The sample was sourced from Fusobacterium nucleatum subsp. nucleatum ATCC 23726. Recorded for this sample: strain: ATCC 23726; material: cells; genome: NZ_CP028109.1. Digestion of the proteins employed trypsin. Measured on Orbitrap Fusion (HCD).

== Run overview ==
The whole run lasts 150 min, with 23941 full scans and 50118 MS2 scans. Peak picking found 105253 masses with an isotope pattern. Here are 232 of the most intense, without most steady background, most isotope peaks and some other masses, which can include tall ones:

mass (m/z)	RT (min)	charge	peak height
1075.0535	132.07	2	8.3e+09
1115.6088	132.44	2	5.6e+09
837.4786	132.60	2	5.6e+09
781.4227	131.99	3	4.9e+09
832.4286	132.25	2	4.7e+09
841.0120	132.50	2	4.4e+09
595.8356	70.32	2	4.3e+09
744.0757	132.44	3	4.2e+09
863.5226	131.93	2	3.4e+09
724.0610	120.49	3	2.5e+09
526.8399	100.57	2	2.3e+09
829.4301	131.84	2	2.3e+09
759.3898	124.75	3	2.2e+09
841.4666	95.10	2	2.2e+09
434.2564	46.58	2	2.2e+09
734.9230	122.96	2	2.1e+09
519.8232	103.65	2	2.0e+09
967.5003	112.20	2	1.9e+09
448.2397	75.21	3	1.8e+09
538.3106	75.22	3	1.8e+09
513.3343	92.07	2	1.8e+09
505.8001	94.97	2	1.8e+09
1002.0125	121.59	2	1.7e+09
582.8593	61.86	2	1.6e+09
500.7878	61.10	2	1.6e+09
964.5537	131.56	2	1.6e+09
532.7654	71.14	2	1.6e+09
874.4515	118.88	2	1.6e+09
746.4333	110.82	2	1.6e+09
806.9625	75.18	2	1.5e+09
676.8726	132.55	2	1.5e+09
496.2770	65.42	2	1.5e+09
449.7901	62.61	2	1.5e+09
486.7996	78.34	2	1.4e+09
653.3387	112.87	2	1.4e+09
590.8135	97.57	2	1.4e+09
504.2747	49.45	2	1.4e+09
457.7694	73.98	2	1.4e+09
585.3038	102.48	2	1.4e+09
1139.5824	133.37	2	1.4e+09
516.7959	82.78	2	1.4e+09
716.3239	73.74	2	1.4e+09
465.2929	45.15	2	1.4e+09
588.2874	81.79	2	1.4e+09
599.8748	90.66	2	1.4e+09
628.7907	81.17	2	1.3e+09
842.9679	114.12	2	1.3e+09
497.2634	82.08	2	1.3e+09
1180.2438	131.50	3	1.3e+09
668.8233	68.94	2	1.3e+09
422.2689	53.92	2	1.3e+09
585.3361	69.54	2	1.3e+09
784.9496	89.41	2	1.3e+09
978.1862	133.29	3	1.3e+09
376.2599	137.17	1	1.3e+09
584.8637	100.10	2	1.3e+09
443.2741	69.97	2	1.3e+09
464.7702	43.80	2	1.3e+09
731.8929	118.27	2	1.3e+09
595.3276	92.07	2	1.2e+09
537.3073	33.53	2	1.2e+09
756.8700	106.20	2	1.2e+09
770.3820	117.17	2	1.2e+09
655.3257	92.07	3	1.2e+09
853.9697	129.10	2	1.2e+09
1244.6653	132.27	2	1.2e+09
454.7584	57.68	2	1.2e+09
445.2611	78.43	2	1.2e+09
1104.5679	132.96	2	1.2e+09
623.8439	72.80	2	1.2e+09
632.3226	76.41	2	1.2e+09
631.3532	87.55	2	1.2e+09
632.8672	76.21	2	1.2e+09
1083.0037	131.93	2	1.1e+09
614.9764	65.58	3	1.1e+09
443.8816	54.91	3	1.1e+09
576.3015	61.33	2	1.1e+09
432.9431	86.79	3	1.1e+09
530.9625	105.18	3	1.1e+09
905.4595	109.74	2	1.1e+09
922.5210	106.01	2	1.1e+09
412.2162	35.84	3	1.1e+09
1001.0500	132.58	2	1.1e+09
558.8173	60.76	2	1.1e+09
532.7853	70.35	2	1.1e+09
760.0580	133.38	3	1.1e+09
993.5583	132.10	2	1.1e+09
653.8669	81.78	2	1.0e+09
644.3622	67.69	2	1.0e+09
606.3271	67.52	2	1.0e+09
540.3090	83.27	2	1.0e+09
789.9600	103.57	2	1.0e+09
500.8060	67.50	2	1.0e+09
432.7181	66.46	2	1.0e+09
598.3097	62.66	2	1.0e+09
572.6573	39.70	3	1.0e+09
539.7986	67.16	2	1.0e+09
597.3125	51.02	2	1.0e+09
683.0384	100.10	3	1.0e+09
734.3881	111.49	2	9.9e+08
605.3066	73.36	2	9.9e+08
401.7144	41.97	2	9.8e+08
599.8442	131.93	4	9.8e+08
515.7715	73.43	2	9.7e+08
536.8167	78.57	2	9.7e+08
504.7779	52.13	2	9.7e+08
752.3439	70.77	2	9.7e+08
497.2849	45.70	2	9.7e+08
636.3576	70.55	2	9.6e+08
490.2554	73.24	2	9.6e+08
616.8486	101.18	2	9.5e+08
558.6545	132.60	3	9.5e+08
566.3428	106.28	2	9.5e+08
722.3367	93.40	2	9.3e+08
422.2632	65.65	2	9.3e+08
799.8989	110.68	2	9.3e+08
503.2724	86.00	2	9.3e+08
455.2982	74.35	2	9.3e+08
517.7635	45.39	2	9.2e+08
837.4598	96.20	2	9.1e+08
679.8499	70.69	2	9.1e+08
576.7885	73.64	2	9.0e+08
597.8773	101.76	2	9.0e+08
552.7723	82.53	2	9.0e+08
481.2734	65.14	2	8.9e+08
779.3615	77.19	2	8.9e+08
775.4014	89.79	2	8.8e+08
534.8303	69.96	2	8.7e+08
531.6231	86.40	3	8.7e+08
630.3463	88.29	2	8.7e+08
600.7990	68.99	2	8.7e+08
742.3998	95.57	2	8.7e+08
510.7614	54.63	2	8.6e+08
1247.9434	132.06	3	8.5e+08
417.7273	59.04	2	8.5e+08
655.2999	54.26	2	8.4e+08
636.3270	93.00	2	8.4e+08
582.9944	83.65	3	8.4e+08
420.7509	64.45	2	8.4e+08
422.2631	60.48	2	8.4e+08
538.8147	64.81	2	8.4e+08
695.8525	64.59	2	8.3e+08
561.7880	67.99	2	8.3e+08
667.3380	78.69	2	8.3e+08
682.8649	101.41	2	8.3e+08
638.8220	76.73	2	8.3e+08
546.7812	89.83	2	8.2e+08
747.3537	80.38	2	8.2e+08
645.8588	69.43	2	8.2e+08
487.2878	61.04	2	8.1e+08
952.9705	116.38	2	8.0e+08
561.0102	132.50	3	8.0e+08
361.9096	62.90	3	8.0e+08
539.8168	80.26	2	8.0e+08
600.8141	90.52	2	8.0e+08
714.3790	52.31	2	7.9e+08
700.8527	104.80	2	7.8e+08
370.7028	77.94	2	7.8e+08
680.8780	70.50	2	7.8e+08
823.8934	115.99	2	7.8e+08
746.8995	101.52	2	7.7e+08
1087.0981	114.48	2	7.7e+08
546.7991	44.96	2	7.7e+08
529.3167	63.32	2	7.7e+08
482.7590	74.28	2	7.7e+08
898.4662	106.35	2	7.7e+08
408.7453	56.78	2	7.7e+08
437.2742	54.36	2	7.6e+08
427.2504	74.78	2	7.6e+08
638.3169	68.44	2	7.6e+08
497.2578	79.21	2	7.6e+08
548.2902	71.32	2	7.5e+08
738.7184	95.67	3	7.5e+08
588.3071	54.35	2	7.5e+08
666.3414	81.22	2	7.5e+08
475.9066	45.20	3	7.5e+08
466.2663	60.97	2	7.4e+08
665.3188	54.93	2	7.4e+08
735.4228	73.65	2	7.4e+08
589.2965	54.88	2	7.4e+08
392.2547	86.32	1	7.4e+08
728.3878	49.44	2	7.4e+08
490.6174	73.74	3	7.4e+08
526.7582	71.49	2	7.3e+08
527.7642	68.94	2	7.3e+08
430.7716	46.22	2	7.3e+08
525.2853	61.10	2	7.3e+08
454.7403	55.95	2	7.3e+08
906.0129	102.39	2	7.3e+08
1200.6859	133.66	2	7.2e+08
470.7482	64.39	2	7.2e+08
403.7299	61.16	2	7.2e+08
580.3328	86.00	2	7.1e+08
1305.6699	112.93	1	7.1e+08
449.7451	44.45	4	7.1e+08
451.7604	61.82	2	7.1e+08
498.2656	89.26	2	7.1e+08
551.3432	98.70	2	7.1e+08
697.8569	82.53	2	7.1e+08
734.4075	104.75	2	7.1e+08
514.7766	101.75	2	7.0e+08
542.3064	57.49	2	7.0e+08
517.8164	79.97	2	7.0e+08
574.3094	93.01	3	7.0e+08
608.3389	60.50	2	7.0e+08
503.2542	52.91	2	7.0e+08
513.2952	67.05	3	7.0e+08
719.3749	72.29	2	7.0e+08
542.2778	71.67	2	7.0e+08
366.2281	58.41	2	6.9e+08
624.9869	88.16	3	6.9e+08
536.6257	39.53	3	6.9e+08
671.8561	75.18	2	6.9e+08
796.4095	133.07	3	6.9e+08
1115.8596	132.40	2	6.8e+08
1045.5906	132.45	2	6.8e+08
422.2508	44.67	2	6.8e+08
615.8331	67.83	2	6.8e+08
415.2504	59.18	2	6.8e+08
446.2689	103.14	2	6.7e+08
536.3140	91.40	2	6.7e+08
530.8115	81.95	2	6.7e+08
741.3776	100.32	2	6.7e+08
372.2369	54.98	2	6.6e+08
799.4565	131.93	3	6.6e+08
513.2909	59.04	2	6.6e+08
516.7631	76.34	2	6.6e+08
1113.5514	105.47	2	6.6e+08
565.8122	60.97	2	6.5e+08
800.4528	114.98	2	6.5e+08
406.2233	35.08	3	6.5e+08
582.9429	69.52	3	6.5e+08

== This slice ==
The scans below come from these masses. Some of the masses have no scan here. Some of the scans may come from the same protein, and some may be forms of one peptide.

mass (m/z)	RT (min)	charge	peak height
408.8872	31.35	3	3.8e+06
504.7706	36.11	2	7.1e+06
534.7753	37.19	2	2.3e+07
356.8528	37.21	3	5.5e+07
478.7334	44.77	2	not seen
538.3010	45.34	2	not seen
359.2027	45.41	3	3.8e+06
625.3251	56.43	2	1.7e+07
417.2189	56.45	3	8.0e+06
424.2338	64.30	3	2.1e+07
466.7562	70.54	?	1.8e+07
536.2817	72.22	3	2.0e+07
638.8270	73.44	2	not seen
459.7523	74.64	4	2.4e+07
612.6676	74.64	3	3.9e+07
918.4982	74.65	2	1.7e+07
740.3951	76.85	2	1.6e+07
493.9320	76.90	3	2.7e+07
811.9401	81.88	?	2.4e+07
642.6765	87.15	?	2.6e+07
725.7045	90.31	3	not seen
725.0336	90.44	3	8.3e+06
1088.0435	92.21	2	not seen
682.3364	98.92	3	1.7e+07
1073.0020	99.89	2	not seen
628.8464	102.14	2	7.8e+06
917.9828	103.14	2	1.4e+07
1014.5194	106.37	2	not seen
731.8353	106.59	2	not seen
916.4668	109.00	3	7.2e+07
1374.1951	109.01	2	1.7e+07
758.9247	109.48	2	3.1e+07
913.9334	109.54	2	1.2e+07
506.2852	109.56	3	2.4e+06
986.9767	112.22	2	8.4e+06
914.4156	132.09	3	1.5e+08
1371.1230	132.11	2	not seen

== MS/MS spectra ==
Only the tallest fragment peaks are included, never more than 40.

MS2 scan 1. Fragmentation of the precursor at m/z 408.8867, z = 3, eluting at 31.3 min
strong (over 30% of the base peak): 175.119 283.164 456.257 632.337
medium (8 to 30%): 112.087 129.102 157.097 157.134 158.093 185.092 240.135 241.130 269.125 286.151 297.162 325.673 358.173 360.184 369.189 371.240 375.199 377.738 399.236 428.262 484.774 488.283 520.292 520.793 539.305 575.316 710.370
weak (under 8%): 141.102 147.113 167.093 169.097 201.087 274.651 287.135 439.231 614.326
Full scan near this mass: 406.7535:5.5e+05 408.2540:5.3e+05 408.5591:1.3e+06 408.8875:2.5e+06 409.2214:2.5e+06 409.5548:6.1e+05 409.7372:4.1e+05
Assigned peaks: 112.087 imm. R-NH3 | 158.093 y1-NH3 | 175.119 y1 | 201.087 int AE | 269.125 b2-NH3 | 286.151 b2 | 287.135 y2-NH3 | 297.162 b5²⁺ | 325.673 b6²⁺ | 358.173 y3-NH3 | 360.184 b7-H2O²⁺ | 369.189 b7²⁺ | 371.240 a3 | 375.199 y3 | 399.236 b3 | 428.262 a4 | 439.231 b4-NH3 | 456.257 b4 | 488.283 y4 | 575.316 y5 | 614.326 y6-H2O | 632.337 y6
Peptide call: RELGHGSLAER (prob. 0.99)
Protein: Polyribonucleotide nucleotidyltransferase (pnp, Q8RIA1)

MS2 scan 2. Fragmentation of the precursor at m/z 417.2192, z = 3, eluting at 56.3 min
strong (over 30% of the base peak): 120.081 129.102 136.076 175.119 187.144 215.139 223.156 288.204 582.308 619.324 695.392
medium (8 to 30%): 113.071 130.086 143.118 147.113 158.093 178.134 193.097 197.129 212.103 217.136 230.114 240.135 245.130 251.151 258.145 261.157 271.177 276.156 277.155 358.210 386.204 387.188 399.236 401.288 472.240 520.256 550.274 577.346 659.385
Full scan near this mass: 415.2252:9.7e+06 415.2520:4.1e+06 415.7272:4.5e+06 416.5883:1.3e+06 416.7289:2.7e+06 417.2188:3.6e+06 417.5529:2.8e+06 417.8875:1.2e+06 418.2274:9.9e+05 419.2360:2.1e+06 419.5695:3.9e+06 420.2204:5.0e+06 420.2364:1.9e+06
Assigned peaks: 120.081 imm. F | 129.102 y1-H2O | 130.086 y1-NH3 | 147.113 y1 | 258.145 y2-H2O | 276.156 y2 | 386.204 y3-H2O | 387.188 y3-NH3 | 472.240 b4
Peptide call: LKDDFNLQEK (prob. 0.90)
Protein: Phosphatidylglycerol lysyltransferase C-terminal domain-containing protein (HMPREF0397_2111, D5RFX6)

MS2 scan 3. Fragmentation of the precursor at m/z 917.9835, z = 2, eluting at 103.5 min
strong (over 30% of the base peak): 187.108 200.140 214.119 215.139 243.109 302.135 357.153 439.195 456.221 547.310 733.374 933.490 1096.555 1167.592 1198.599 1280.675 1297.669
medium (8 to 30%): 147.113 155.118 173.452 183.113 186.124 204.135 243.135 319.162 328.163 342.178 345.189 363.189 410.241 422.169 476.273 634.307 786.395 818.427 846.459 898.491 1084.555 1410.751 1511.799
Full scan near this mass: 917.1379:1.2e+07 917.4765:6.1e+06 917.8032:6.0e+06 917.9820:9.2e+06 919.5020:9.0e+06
Assigned peaks: 147.113 y1 | 186.124 a2 | 214.119 b2 | 215.139 int LT | 243.109 int NQ | 328.163 b3 | 342.178 int NQV | 357.153 int NNQ | 363.189 y3 | 439.195 b4-NH3 | 456.221 b4 | 476.273 y4 | 547.310 y5 | 733.374 y7 | 846.459 y8 | 933.490 y9 | 1096.555 y10 | 1167.592 y11 | 1280.675 y12
Peptide call: VNNQVIAYSLGEALTDK (prob. 0.99)
Protein: Phosphatidylglycerol lysyltransferase C-terminal domain-containing protein (HMPREF0397_2111, D5RFX6)

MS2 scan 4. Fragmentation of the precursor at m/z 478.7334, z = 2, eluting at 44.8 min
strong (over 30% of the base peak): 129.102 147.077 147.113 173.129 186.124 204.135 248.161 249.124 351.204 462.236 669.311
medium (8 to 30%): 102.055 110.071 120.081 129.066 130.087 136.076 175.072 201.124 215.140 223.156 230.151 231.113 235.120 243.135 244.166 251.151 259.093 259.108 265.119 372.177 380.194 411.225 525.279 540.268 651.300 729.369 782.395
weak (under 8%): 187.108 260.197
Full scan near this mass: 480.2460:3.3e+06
Assigned peaks: 102.055 imm. E | 129.102 y1-H2O | 130.087 y1-NH3 | 136.076 imm. Y | 147.077 a2 | 147.113 y1 | 175.072 b2 | 230.151 y2-H2O | 248.161 y2 | 372.177 int IEE | 411.225 y3 | 540.268 y4 | 651.300 y5-H2O | 669.311 y5 | 782.395 y6
Peptide call: SSIEEYTK (prob. 0.99)
Protein: Phosphatidylglycerol lysyltransferase C-terminal domain-containing protein (HMPREF0397_2111, D5RFX6)

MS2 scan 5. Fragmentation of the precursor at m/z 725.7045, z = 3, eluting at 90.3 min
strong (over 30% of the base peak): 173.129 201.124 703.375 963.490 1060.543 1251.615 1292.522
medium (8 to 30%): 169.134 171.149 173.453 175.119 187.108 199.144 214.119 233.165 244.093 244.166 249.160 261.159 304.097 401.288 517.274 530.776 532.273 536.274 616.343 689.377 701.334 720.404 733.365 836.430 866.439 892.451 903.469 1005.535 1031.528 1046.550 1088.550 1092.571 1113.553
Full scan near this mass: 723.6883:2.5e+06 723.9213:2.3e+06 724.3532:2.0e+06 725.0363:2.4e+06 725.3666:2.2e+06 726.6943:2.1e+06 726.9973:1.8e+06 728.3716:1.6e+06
Assigned peaks: 175.119 y1 | 517.274 y5 | 530.776 y10²⁺ | 616.343 y6 | 689.377 b5 | 703.375 y7 | 866.439 y8 | 963.490 y9 | 1060.543 y10 | 1113.553 b8
Peptide call: KFYLHYNFPPYSVGEVGR at M+2 (prob. 0.90)
Protein: Polyribonucleotide nucleotidyltransferase (pnp, Q8RIA1)

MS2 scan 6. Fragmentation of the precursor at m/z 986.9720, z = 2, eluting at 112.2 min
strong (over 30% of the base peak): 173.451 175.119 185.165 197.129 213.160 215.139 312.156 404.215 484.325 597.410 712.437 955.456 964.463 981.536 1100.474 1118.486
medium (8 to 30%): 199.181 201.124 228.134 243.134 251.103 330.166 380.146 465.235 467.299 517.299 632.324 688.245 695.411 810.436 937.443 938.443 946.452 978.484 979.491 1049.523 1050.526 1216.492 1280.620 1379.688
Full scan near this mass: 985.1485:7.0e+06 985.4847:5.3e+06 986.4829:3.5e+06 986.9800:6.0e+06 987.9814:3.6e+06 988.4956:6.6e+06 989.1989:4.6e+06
Assigned peaks: none
Peptide call: no confident match

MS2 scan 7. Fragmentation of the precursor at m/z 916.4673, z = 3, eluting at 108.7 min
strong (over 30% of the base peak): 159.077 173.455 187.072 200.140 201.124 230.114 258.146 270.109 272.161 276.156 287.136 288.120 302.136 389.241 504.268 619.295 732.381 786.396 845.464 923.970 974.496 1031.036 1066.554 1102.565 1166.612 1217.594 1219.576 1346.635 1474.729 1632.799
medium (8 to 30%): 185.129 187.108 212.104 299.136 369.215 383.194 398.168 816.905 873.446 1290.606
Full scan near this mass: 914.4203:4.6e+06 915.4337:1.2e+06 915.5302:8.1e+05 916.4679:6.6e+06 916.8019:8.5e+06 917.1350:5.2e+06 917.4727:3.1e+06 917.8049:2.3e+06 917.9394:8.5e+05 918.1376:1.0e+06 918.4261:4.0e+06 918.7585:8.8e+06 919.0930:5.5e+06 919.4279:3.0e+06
Assigned peaks: 159.077 a2 | 185.129 int LA | 187.072 b2 | 201.124 int SL | 212.104 int TQ-H2O | 230.114 int TQ | 258.146 y2-H2O | 270.109 b3-H2O | 272.161 int SLA | 276.156 y2 | 288.120 b3 | 389.241 y3 | 398.168 b4-H2O | 504.268 y4 | 619.295 y5 | 732.381 y6 | 816.905 y14²⁺ | 845.464 y7 | 873.446 y15²⁺ | 923.970 y16²⁺ | 974.496 y17²⁺ | 1031.036 y18²⁺ | 1066.554 y19²⁺ | 1102.565 y9 | 1166.612 y21²⁺ | 1217.594 y10 | 1346.635 y11 | 1474.729 y12 | 1632.799 y14
Peptide call: GETQSLAITTLGTKEDEQLIDDLEK (prob. 0.99)
Protein: Polyribonucleotide nucleotidyltransferase (pnp, Q8RIA1)

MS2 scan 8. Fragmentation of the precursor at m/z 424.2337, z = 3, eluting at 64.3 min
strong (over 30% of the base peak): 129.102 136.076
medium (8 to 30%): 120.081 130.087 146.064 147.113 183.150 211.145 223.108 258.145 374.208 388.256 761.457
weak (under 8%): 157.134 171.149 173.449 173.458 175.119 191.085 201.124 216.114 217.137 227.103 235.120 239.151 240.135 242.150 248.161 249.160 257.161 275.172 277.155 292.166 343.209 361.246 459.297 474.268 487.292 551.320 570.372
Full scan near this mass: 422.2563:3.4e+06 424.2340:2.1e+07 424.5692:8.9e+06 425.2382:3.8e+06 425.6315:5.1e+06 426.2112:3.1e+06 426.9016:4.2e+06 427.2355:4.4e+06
Assigned peaks: 129.102 y1-H2O | 130.087 y1-NH3 | 136.076 imm. Y | 147.113 y1 | 191.085 a2 | 257.161 y2-H2O | 258.145 y2-NH3 | 275.172 y2 | 374.208 int PLY | 388.256 y3 | 487.292 int PLYL | 551.320 y4 | 761.457 y6
Peptide call: MSYKPLYLQK (prob. 0.95)
Protein: Phosphatidylglycerol lysyltransferase C-terminal domain-containing protein (HMPREF0397_2111, D5RFX6)

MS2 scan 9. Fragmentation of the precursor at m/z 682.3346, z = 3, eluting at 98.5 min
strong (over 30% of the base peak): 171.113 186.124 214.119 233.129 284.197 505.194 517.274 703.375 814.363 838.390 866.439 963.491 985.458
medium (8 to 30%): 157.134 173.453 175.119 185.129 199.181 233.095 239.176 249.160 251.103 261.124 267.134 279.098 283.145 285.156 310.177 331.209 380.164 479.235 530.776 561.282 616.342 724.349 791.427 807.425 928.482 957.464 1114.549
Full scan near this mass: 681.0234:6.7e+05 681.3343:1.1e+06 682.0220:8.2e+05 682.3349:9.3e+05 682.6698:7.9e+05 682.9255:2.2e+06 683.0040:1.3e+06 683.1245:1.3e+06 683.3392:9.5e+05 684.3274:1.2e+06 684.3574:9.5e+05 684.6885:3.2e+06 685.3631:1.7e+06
Assigned peaks: 175.119 y1 | 233.129 int PY-CO | 251.103 int YS | 261.124 int PY | 283.145 a2 | 331.209 y3 | 517.274 y5 | 530.776 y10²⁺ | 561.282 b4 | 616.342 y6 | 703.375 y7 | 724.349 b5 | 838.390 b6 | 866.439 y8 | 957.464 a7 | 963.491 y9 | 985.458 b7
Peptide call: FYLHYNFPPYSVGEVGR (prob. 0.99)
Protein: Polyribonucleotide nucleotidyltransferase (pnp, Q8RIA1)

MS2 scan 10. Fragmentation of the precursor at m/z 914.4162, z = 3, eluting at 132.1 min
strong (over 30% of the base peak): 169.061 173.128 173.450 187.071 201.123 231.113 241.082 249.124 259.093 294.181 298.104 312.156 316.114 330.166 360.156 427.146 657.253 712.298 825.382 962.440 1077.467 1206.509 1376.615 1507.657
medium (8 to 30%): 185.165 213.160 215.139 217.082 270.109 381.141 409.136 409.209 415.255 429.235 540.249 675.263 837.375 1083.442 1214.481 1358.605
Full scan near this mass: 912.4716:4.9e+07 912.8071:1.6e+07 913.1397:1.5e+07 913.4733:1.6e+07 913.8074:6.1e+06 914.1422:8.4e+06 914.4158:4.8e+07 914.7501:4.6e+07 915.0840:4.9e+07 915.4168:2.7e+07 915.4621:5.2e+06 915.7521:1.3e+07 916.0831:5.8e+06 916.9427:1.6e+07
Assigned peaks: 169.061 b2-H2O | 173.128 int TV-CO | 185.165 int VL-CO | 187.071 b2 | 201.123 int TV | 213.160 int VL | 215.139 int LT | 217.082 int TD | 231.113 int FT-H2O | 241.082 int EE-H2O | 249.124 int FT | 259.093 int EE | 294.181 y2 | 298.104 b3-H2O | 312.156 int LTD-H2O | 316.114 b3 | 330.166 int LTD | 360.156 int DIM | 409.209 y3 | 415.255 int TVLT | 427.146 b4-H2O | 429.235 int VLTD | 540.249 y4 | 675.263 b6-H2O | 712.298 y6 | 825.382 y7 | 962.440 y8 | 1077.467 y9 | 1206.509 y10 | 1358.605 y12-H2O | 1376.615 y12 | 1507.657 y13
Peptide call: EGEEFTVLTDIMGLEDHLGDMDFK (prob. 0.99)
Protein: Polyribonucleotide nucleotidyltransferase (pnp, Q8RIA1)

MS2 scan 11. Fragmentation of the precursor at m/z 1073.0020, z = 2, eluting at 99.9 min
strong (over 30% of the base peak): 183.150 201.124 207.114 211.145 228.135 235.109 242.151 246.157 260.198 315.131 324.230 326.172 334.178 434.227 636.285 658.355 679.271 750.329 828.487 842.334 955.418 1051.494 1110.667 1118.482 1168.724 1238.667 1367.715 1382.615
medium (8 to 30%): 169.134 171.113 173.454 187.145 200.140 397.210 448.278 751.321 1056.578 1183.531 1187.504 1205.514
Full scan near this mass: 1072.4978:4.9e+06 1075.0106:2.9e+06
Assigned peaks: 260.198 y2 | 448.278 y4 | 679.271 b5 | 842.334 b6 | 955.418 b7 | 1118.482 b8 | 1187.504 b9-H2O | 1205.514 b9
Peptide call: RDYEDYIYSYESLSTLK (prob. 0.90)
Protein: Phosphatidylglycerol lysyltransferase C-terminal domain-containing protein (HMPREF0397_2111, D5RFX6)

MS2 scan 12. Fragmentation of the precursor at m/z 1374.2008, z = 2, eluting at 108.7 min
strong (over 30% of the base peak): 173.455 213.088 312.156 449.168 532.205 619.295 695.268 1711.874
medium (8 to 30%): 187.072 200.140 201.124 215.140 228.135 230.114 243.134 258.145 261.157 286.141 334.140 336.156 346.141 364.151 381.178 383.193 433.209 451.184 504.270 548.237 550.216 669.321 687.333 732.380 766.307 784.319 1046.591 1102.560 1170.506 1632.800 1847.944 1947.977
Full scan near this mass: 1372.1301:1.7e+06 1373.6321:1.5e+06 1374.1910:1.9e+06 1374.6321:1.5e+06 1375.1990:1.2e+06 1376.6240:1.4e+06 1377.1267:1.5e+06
Same neutral mass as scan 7, in a different charge state and at about the same time. The peaks in common include that scan's b2, y4, y5, y6, y9 and y14.
Assigned peaks: 187.072 b2 | 258.145 y2-H2O | 504.270 y4 | 619.295 y5 | 669.321 b7-H2O | 687.333 b7 | 732.380 y6 | 1102.560 y9 | 1632.800 y14 | 1947.977 y17
Peptide call: GETQSLAITTLGTKEDEQLIDDLEK (prob. 0.90)
Protein: Polyribonucleotide nucleotidyltransferase (pnp, Q8RIA1)

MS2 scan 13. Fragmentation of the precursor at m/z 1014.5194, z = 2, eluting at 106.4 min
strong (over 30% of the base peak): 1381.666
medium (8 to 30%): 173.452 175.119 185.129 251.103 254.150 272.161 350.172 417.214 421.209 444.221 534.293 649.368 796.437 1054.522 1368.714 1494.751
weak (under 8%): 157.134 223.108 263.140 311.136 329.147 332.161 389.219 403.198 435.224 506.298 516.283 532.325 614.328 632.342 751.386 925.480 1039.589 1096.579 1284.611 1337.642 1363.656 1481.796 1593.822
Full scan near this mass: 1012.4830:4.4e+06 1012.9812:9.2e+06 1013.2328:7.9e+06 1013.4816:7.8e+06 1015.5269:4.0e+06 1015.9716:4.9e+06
Assigned peaks: 157.134 a2 | 175.119 y1 | 185.129 b2 | 223.108 int SY-CO | 251.103 int SY | 254.150 b3-H2O | 263.140 int YV | 272.161 b3 | 332.161 int SYV-H2O | 350.172 int SYV | 417.214 b4-H2O | 435.224 b4 | 506.298 a5 | 516.283 b5-H2O | 534.293 b5 | 632.342 y5-NH3 | 649.368 y5 | 796.437 y6 | 925.480 y7 | 1054.522 y8 | 1284.611 y10 | 1363.656 y11-H2O | 1381.666 y11 | 1494.751 y12 | 1593.822 y13
Peptide call: ALSYVIPTEEEFPYTIR (prob. 0.99)
Protein: Polyribonucleotide nucleotidyltransferase (pnp, Q8RIA1)

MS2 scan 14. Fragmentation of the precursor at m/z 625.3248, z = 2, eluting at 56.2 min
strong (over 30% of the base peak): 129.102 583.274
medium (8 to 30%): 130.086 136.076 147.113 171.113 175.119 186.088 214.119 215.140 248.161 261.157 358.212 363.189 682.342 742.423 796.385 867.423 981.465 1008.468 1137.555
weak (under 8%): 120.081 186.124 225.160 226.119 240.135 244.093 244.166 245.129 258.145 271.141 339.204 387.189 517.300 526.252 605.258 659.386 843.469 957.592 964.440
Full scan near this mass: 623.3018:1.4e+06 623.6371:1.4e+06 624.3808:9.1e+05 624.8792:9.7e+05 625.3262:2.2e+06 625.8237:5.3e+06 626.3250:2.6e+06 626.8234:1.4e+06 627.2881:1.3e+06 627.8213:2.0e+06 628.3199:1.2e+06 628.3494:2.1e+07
Assigned peaks: 120.081 imm. F | 129.102 y1-H2O | 130.086 y1-NH3 | 147.113 y1 | 225.160 b2-NH3 | 258.145 y2-H2O | 339.204 b3-H2O | 387.189 y3-NH3 | 517.300 y4 | 1008.468 y8
Peptide call: LKDDFNLQEK (prob. 0.90)
Protein: Phosphatidylglycerol lysyltransferase C-terminal domain-containing protein (HMPREF0397_2111, D5RFX6)
Probably co-isolated: IGVNANVGYDTK (2+, m/z 625.82): 171.113 b2 | 248.161 y2 | 363.189 y3 | 526.252 y4 | 583.274 y5 | 682.342 y6 | 796.385 y7 | 867.423 y8 | 981.465 y9 | 1137.555 y11

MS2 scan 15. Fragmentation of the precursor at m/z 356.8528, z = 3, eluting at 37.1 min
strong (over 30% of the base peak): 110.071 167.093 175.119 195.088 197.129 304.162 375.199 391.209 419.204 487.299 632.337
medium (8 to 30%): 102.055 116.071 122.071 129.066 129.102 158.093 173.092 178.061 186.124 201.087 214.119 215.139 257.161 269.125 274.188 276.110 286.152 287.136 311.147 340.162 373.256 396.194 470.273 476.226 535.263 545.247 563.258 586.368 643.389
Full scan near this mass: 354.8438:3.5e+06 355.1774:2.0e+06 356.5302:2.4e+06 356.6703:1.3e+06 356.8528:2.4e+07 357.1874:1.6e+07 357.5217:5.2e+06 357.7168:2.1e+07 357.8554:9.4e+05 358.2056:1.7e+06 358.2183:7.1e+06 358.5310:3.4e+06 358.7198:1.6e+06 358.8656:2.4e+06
Against scan 1, this peptide measures about 156.10 Da lighter. Shared peaks include that scan's y1, y3 and y6.
Assigned peaks: 102.055 a1 | 110.071 imm. H | 158.093 y1-NH3 | 167.093 int GH-CO | 173.092 int AE-CO | 175.119 y1 | 195.088 int GH | 201.087 int AE | 215.139 a2 | 286.152 y2-H2O | 287.136 y2-NH3 | 304.162 y2 | 375.199 y3 | 419.204 b4-H2O | 470.273 y4-H2O | 476.226 b5-H2O | 563.258 b6-H2O | 632.337 y6
Peptide call: ELGHGSLAER (prob. 0.90)
Protein: Polyribonucleotide nucleotidyltransferase (pnp, Q8RIA1)
Probably co-isolated: AGVNVVR (2+, m/z 357.72): 129.066 b2 | 274.188 y2 | 373.256 y3 | 487.299 y4 | 586.368 y5 | 643.389 y6

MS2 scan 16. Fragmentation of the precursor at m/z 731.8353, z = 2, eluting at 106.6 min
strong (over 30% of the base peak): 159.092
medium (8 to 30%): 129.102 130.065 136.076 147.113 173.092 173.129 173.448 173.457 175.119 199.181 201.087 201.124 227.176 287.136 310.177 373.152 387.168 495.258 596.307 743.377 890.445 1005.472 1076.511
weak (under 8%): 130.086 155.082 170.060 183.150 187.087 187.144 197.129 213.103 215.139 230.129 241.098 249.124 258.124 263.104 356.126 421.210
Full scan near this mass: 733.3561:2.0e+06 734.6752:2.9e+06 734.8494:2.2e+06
Assigned peaks: 129.102 y1-H2O | 130.086 y1-NH3 | 136.076 imm. Y | 147.113 y1 | 159.092 imm. W | 173.092 a2 | 201.087 b2 | 230.129 int WA-CO | 249.124 int FT | 258.124 int WA | 263.104 int DF | 287.136 int TGQ | 310.177 y2 | 373.152 int WAD | 387.168 b3 | 421.210 y3-NH3 | 495.258 y4 | 596.307 y5 | 743.377 y6 | 890.445 y7 | 1005.472 y8 | 1076.511 y9
Peptide call: AEWADFFTGQYK (prob. 0.99)
Protein: Periplasmic binding protein (HMPREF0397_1258, D5RDH3)

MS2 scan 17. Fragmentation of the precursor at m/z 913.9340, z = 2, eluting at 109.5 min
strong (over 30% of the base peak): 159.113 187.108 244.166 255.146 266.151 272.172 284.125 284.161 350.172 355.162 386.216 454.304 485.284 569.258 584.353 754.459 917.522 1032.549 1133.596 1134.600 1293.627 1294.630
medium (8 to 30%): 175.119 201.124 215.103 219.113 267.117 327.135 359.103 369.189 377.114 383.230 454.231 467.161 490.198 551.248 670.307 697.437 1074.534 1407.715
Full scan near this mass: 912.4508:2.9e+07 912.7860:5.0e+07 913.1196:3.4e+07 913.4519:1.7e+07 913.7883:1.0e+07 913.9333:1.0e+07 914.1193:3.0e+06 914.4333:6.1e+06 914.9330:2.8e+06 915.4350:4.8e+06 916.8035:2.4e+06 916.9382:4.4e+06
Assigned peaks: 159.113 a2 | 187.108 b2 | 244.166 y2 | 350.172 b3 | 454.304 y4 | 1074.534 y8
Peptide call: SVYMGDVYYYMPIPK at M+1 (prob. 0.75)
Protein: Phosphatidylglycerol lysyltransferase C-terminal domain-containing protein (HMPREF0397_2111, D5RFX6), if the peptide is right

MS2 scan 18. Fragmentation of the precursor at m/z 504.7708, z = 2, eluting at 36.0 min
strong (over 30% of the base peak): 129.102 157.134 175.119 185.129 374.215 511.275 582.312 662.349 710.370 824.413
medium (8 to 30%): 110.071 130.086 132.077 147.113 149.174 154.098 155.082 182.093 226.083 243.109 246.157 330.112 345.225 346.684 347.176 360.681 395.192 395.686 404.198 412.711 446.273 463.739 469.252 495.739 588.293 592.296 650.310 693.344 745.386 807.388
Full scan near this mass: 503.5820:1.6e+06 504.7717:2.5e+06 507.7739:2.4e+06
Assigned peaks: 110.071 imm. H | 157.134 a2 | 175.119 y1 | 185.129 b2 | 243.109 int NQ | 246.157 y2 | 347.176 y6-NH3²⁺ | 374.215 y3 | 404.198 y7-NH3²⁺ | 412.711 y7²⁺ | 469.252 y8²⁺ | 511.275 y4 | 582.312 y5 | 693.344 y6-NH3 | 710.370 y6 | 807.388 y7-NH3 | 824.413 y7
Peptide call: ALNQAHQAR (prob. 0.99)
Protein: Polyribonucleotide nucleotidyltransferase (pnp, Q8RIA1)

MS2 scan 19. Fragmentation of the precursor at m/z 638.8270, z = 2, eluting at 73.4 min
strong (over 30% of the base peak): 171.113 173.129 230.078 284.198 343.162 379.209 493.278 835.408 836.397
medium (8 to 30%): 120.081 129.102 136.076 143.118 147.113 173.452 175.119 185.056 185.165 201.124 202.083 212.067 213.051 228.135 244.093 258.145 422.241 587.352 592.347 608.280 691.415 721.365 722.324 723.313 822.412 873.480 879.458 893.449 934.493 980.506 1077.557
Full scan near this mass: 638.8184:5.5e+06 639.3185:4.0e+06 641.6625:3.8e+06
Assigned peaks: 120.081 imm. F | 129.102 y1-H2O | 147.113 y1 | 202.083 a2 | 212.067 b2-H2O | 213.051 b2-NH3 | 230.078 b2 | 258.145 y2-NH3 | 343.162 b3 | 422.241 y3 | 493.278 y4 | 592.347 y5 | 691.415 y6 | 934.493 y8
Peptide call: DNINEVVAFQK (prob. 0.90)
Protein: Phosphatidylglycerol lysyltransferase C-terminal domain-containing protein (HMPREF0397_2111, D5RFX6)
Probably co-isolated: AVIVATGGFGANAK (2+, m/z 638.35): 171.113 b2 | 284.198 b3 | 721.365 y8 | 822.412 y9 | 873.480 b10 | 893.449 y10

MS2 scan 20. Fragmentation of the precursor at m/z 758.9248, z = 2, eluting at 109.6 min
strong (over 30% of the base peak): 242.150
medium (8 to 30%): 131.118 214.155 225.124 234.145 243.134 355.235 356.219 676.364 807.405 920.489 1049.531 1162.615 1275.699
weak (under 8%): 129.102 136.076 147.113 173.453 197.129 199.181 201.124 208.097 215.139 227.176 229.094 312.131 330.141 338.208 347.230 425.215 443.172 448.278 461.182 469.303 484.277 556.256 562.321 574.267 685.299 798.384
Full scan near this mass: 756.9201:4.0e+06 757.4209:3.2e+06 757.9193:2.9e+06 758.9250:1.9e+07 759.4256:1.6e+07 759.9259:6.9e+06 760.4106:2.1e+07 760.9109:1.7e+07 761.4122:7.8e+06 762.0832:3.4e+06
Assigned peaks: 129.102 y1-H2O | 147.113 y1 | 197.129 int TI-H2O | 199.181 int IL-CO | 201.124 int IS | 214.155 a2 | 215.139 int TI | 225.124 b2-NH3 | 227.176 int IL | 229.094 int NN | 234.145 y2 | 242.150 b2 | 243.134 int LE | 312.131 int NNT-H2O | 330.141 int NNT | 338.208 b3-NH3 | 347.230 y3 | 355.235 b3 | 356.219 int ILE | 448.278 y4 | 461.182 int MNNT | 469.303 int ILEL | 484.277 int QILE | 562.321 y5 | 676.364 y6 | 807.405 y7 | 920.489 y8 | 1049.531 y9 | 1162.615 y10 | 1275.699 y11
Peptide call: IQILELMNNTISK (prob. 0.99)
Protein: Polyribonucleotide nucleotidyltransferase (pnp, Q8RIA1)

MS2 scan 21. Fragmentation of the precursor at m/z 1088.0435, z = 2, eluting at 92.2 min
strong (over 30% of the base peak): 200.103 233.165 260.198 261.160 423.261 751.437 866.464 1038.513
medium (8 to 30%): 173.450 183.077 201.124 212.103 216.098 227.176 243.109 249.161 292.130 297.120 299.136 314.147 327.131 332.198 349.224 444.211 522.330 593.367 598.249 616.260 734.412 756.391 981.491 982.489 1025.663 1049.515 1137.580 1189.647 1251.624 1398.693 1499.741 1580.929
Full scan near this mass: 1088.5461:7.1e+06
Assigned peaks: none
Peptide call: no reliable match

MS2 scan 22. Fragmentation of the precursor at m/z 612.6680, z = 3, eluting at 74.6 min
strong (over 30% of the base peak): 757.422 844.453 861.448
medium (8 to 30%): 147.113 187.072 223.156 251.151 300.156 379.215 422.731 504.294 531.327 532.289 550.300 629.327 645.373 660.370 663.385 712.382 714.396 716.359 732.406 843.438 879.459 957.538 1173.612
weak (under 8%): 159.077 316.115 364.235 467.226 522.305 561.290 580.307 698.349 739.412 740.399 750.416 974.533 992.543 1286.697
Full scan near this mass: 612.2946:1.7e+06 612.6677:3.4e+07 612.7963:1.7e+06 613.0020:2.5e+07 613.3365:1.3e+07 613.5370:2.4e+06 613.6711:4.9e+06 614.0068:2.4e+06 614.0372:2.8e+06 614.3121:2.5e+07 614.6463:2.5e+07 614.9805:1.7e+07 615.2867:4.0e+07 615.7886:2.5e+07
Assigned peaks: 147.113 y1 | 159.077 a2 | 187.072 b2 | 223.156 int LH-CO | 251.151 int LH | 300.156 b3 | 364.235 int LLH | 379.215 y6²⁺ | 422.731 y7²⁺ | 467.226 int HISE | 522.305 a5 | 531.327 y4 | 532.289 b5-H2O | 550.300 b5 | 645.373 b6-H2O | 660.370 y5 | 663.385 b6 | 712.382 y12²⁺ | 732.406 b7-H2O | 739.412 y6-H2O | 740.399 y6-NH3 | 750.416 b7 | 757.422 y6 | 844.453 y7 | 861.448 b8-H2O | 879.459 b8 | 957.538 y8 | 974.533 b9-H2O | 992.543 b9 | 1173.612 y10 | 1286.697 y11
Peptide call: EGLLHISEISPERVEK (prob. 0.99)
Protein: Polyribonucleotide nucleotidyltransferase (pnp, Q8RIA1)

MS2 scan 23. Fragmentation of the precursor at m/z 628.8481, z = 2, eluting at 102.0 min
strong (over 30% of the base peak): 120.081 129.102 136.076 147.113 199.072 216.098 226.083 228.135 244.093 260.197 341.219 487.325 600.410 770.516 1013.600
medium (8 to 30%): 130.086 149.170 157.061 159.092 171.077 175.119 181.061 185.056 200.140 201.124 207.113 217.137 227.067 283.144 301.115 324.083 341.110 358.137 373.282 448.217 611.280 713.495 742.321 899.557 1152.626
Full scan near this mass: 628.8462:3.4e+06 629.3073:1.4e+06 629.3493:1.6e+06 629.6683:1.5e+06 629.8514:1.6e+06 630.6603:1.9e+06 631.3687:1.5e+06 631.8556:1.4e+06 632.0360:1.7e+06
Assigned peaks: 129.102 y1-H2O | 130.086 y1-NH3 | 147.113 y1 | 200.140 int LN-CO | 216.098 a2 | 226.083 b2-H2O | 227.067 b2-NH3 | 228.135 int LN | 244.093 b2 | 260.197 y2 | 301.115 int NEG | 341.110 b3-NH3 | 341.219 int ILN | 358.137 b3 | 373.282 y3 | 487.325 y4 | 600.410 y5 | 713.495 y6 | 770.516 y7 | 899.557 y8 | 1013.600 y9
Peptide call: NENEGILNLLK (prob. 0.99)
Protein: Phosphatidylglycerol lysyltransferase C-terminal domain-containing protein (HMPREF0397_2111, D5RFX6)

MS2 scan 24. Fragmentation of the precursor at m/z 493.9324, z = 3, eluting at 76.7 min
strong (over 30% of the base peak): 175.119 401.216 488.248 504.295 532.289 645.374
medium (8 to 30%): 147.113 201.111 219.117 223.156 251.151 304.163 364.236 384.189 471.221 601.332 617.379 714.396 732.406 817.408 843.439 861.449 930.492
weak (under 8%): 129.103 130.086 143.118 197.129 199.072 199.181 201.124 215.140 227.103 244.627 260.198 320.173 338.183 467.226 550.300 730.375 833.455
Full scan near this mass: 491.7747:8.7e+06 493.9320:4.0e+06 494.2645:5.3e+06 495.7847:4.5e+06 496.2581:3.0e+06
Compared with scan 22, the neutral mass is about 356.21 Da lighter. The peaks in common include scan 22's b5. Moved by the same mass, divided by the ion's charge: scan 22's y4 to 175.119 (y1 here), y5 to 304.163 (y2 here), y6 to 401.216 (y3 here), y6²⁺ to 201.111 (y3²⁺ here), y7 to 488.248 (y4 here).
Assigned peaks: 175.119 y1 | 201.111 y3²⁺ | 201.124 int IS | 223.156 int LH-CO | 227.103 int PE | 244.627 y4²⁺ | 251.151 int LH | 304.163 y2 | 320.173 int HIS-H2O | 338.183 int HIS | 364.236 int LLH | 384.189 y3-NH3 | 401.216 y3 | 467.226 int HISE | 471.221 y4-NH3 | 488.248 y4 | 532.289 b5-H2O | 550.300 b5 | 601.332 y5 | 645.374 b6-H2O | 730.375 y6 | 732.406 b7-H2O | 817.408 y7 | 861.449 b8-H2O | 930.492 y8
Peptide call: EGLLHISEISPER (prob. 0.99)
Protein: Polyribonucleotide nucleotidyltransferase (pnp, Q8RIA1)

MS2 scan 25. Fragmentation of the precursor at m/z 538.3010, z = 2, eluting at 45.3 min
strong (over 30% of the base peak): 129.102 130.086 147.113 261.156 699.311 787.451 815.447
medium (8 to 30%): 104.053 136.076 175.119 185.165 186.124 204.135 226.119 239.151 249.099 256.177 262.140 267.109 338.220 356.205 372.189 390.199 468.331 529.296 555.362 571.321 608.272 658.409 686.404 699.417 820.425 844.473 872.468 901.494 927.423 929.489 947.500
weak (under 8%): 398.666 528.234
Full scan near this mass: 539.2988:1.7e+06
Assigned peaks: 104.053 imm. M | 129.102 y1-H2O | 130.086 y1-NH3 | 147.113 y1 | 186.124 y2-H2O | 204.135 y2 | 239.151 b2-NH3 | 256.177 b2 | 261.156 y3 | 338.220 b3-NH3 | 372.189 y4-H2O | 390.199 y4 | 468.331 b4 | 529.296 prec-H2O²⁺ | 555.362 b5 | 608.272 y6 | 658.409 a6 | 686.404 b6 | 787.451 a7 | 815.447 b7 | 820.425 y8 | 844.473 a8 | 872.468 b8 | 901.494 a9 | 929.489 b9
Peptide call: VRVISMEGGK (prob. 0.99)
Protein: Polyribonucleotide nucleotidyltransferase (pnp, Q8RIA1)

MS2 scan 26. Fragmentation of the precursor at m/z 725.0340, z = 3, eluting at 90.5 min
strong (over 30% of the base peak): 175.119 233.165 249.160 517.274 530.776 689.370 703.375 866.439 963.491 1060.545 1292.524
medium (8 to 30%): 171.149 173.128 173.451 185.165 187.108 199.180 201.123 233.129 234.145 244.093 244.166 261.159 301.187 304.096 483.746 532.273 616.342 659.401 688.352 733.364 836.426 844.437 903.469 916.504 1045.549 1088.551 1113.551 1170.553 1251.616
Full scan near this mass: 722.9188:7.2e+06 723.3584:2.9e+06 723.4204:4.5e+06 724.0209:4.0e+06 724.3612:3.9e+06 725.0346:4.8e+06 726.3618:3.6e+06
Against scan 9, this peptide measures about 128.10 Da heavier. Shared peaks include scan 9's y1, y5, y6, y7, y8, y9 and y10²⁺. Shifted by that mass: scan 9's b7 to 1113.551 (b8 here).
Assigned peaks: 175.119 y1 | 187.108 int SV | 483.746 b7²⁺ | 517.274 y5 | 530.776 y10²⁺ | 616.342 y6 | 703.375 y7 | 866.439 y8 | 963.491 y9 | 1060.545 y10 | 1113.551 b8
Peptide call: KFYLHYNFPPYSVGEVGR (prob. 0.99)
Protein: Polyribonucleotide nucleotidyltransferase (pnp, Q8RIA1)

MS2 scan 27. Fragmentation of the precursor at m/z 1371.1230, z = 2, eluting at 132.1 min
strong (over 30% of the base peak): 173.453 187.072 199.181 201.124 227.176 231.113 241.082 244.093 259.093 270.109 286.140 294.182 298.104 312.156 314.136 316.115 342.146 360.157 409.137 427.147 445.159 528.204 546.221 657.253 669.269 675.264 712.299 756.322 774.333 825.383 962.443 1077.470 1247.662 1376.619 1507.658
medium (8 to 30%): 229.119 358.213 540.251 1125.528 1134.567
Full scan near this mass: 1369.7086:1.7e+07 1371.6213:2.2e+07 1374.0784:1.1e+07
Same neutral mass as scan 10, at another charge and at about the same time. Shared peaks include scan 10's y2, y4, y6, y7, y8, y9, y12 and y13.
Assigned peaks: 187.072 b2 | 201.124 int TV | 229.119 int DI | 241.082 int EE-H2O | 259.093 int EE | 286.140 int LGD | 294.182 y2 | 298.104 b3-H2O | 316.115 b3 | 360.157 int DIM | 427.147 b4-H2O | 445.159 b4 | 540.251 y4 | 675.264 b6-H2O | 712.299 y6 | 774.333 b7-H2O | 825.383 y7 | 962.443 y8 | 1077.470 y9 | 1376.619 y12 | 1507.658 y13
Peptide call: EGEEFTVLTDIMGLEDHLGDMDFK (prob. 0.90)
Protein: Polyribonucleotide nucleotidyltransferase (pnp, Q8RIA1)

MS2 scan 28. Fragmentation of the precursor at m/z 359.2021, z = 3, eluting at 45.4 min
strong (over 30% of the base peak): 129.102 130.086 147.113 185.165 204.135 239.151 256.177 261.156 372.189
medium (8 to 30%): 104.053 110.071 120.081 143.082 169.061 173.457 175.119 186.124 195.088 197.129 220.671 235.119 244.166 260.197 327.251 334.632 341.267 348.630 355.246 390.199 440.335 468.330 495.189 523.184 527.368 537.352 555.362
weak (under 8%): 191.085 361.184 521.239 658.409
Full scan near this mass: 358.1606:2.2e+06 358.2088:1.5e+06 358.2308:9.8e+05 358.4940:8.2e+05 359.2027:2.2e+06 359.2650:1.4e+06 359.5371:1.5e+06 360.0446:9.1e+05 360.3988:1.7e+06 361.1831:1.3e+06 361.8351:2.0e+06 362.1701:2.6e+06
Same neutral mass as scan 25, in a different charge state and at about the same time. Shared peaks include scan 25's b2, b4, b5, y1, y2, y3 and y4.
Assigned peaks: 104.053 imm. M | 120.081 b2-NH3²⁺ | 129.102 y1-H2O | 130.086 y1-NH3 | 147.113 y1 | 186.124 y2-H2O | 204.135 y2 | 239.151 b2-NH3 | 256.177 b2 | 261.156 y3 | 327.251 a3 | 355.246 b3 | 361.184 y7²⁺ | 372.189 y4-H2O | 390.199 y4 | 440.335 a4 | 468.330 b4 | 521.239 y5 | 527.368 a5 | 537.352 b5-H2O | 555.362 b5
Peptide call: VRVISMEGGK (prob. 0.99)
Protein: Polyribonucleotide nucleotidyltransferase (pnp, Q8RIA1)

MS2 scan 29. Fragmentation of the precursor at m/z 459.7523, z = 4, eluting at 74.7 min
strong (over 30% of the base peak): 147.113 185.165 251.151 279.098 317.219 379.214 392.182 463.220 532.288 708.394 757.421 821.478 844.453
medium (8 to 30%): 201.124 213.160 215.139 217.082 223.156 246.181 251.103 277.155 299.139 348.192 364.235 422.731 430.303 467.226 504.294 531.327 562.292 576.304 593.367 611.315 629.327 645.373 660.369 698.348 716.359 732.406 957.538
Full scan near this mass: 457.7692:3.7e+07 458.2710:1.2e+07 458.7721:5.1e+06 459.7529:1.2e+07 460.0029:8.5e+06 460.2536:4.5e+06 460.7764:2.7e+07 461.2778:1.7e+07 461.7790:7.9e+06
The same neutral mass as scan 22, in a different charge state and at about the same time. Recurring here: that scan's y1, y4, y5, y6, y6²⁺, y7, y7²⁺ and y8.
Assigned peaks: 147.113 y1 | 364.235 int LLH | 379.214 y6²⁺ | 422.731 y7²⁺ | 467.226 int HISE | 531.327 y4 | 532.288 b5-H2O | 611.315 int PERVE | 645.373 b6-H2O | 660.369 y5 | 732.406 b7-H2O | 757.421 y6 | 844.453 y7 | 957.538 y8
Peptide call: EGLLHISEISPERVEK (prob. 0.90)
Protein: Polyribonucleotide nucleotidyltransferase (pnp, Q8RIA1)

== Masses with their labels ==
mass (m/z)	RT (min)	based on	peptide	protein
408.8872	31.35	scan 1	RELGHGSLAER	pnp
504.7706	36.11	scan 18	ALNQAHQAR	pnp
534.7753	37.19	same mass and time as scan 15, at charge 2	ELGHGSLAER	pnp
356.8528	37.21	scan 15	ELGHGSLAER	pnp
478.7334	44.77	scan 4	SSIEEYTK	Phosphatidylglycerol lysyltransferase C-terminal domain-containing protein (D5RFX6)
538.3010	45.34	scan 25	VRVISMEGGK	pnp
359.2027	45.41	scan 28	VRVISMEGGK	pnp
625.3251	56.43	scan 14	LKDDFNLQEK	Phosphatidylglycerol lysyltransferase C-terminal domain-containing protein (D5RFX6)
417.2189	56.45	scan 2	LKDDFNLQEK	Phosphatidylglycerol lysyltransferase C-terminal domain-containing protein (D5RFX6)
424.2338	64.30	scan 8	MSYKPLYLQK	Phosphatidylglycerol lysyltransferase C-terminal domain-containing protein (D5RFX6)
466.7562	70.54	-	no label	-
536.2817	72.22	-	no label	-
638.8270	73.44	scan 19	DNINEVVAFQK	Phosphatidylglycerol lysyltransferase C-terminal domain-containing protein (D5RFX6)
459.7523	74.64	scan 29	EGLLHISEISPERVEK	pnp
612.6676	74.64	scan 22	EGLLHISEISPERVEK	pnp
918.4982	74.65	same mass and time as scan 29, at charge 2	EGLLHISEISPERVEK	pnp
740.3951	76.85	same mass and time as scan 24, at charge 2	EGLLHISEISPER	pnp
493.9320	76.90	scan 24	EGLLHISEISPER	pnp
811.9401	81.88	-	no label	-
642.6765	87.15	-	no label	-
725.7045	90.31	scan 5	KFYLHYNFPPYSVGEVGR at M+2	pnp
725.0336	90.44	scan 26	KFYLHYNFPPYSVGEVGR	pnp
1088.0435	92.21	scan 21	no label	-
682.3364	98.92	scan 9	FYLHYNFPPYSVGEVGR	pnp
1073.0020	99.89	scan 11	RDYEDYIYSYESLSTLK	Phosphatidylglycerol lysyltransferase C-terminal domain-containing protein (D5RFX6)
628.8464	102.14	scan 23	NENEGILNLLK	Phosphatidylglycerol lysyltransferase C-terminal domain-containing protein (D5RFX6)
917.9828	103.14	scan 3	VNNQVIAYSLGEALTDK	Phosphatidylglycerol lysyltransferase C-terminal domain-containing protein (D5RFX6)
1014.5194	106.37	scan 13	ALSYVIPTEEEFPYTIR	pnp
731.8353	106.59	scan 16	AEWADFFTGQYK	Periplasmic binding protein (D5RDH3)
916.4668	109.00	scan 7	GETQSLAITTLGTKEDEQLIDDLEK	pnp
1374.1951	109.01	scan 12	GETQSLAITTLGTKEDEQLIDDLEK	pnp
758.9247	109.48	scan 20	IQILELMNNTISK	pnp
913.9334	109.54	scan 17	SVYMGDVYYYMPIPK at M+1 (uncertain)	Phosphatidylglycerol lysyltransferase C-terminal domain-containing protein (D5RFX6), if the peptide is right
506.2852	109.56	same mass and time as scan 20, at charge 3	IQILELMNNTISK	pnp
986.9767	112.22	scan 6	no label	-
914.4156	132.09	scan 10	EGEEFTVLTDIMGLEDHLGDMDFK	pnp
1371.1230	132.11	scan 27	EGEEFTVLTDIMGLEDHLGDMDFK	pnp

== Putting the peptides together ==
- Scans 1, 5, 7, 9, 10, 12, 13, 15, 18, 20, 22, 24, 25, 26, 27, 28 and 29: 12 peptides of Polyribonucleotide nucleotidyltransferase (pnp, Q8RIA1). These scans cover residues 359-383, 388-405, 412-439, 484-507, 535-556, 658-673 and 686-695 of its 703 residues.
- Scans 2, 3, 4, 8, 11, 14, 19 and 23: 7 peptides of Phosphatidylglycerol lysyltransferase C-terminal domain-containing protein (HMPREF0397_2111, D5RFX6). These scans cover residues 11-18, 102-128, 156-166, 182-192, 206-222 and 273-282 of its 290 residues. Scan 17 may belong here too.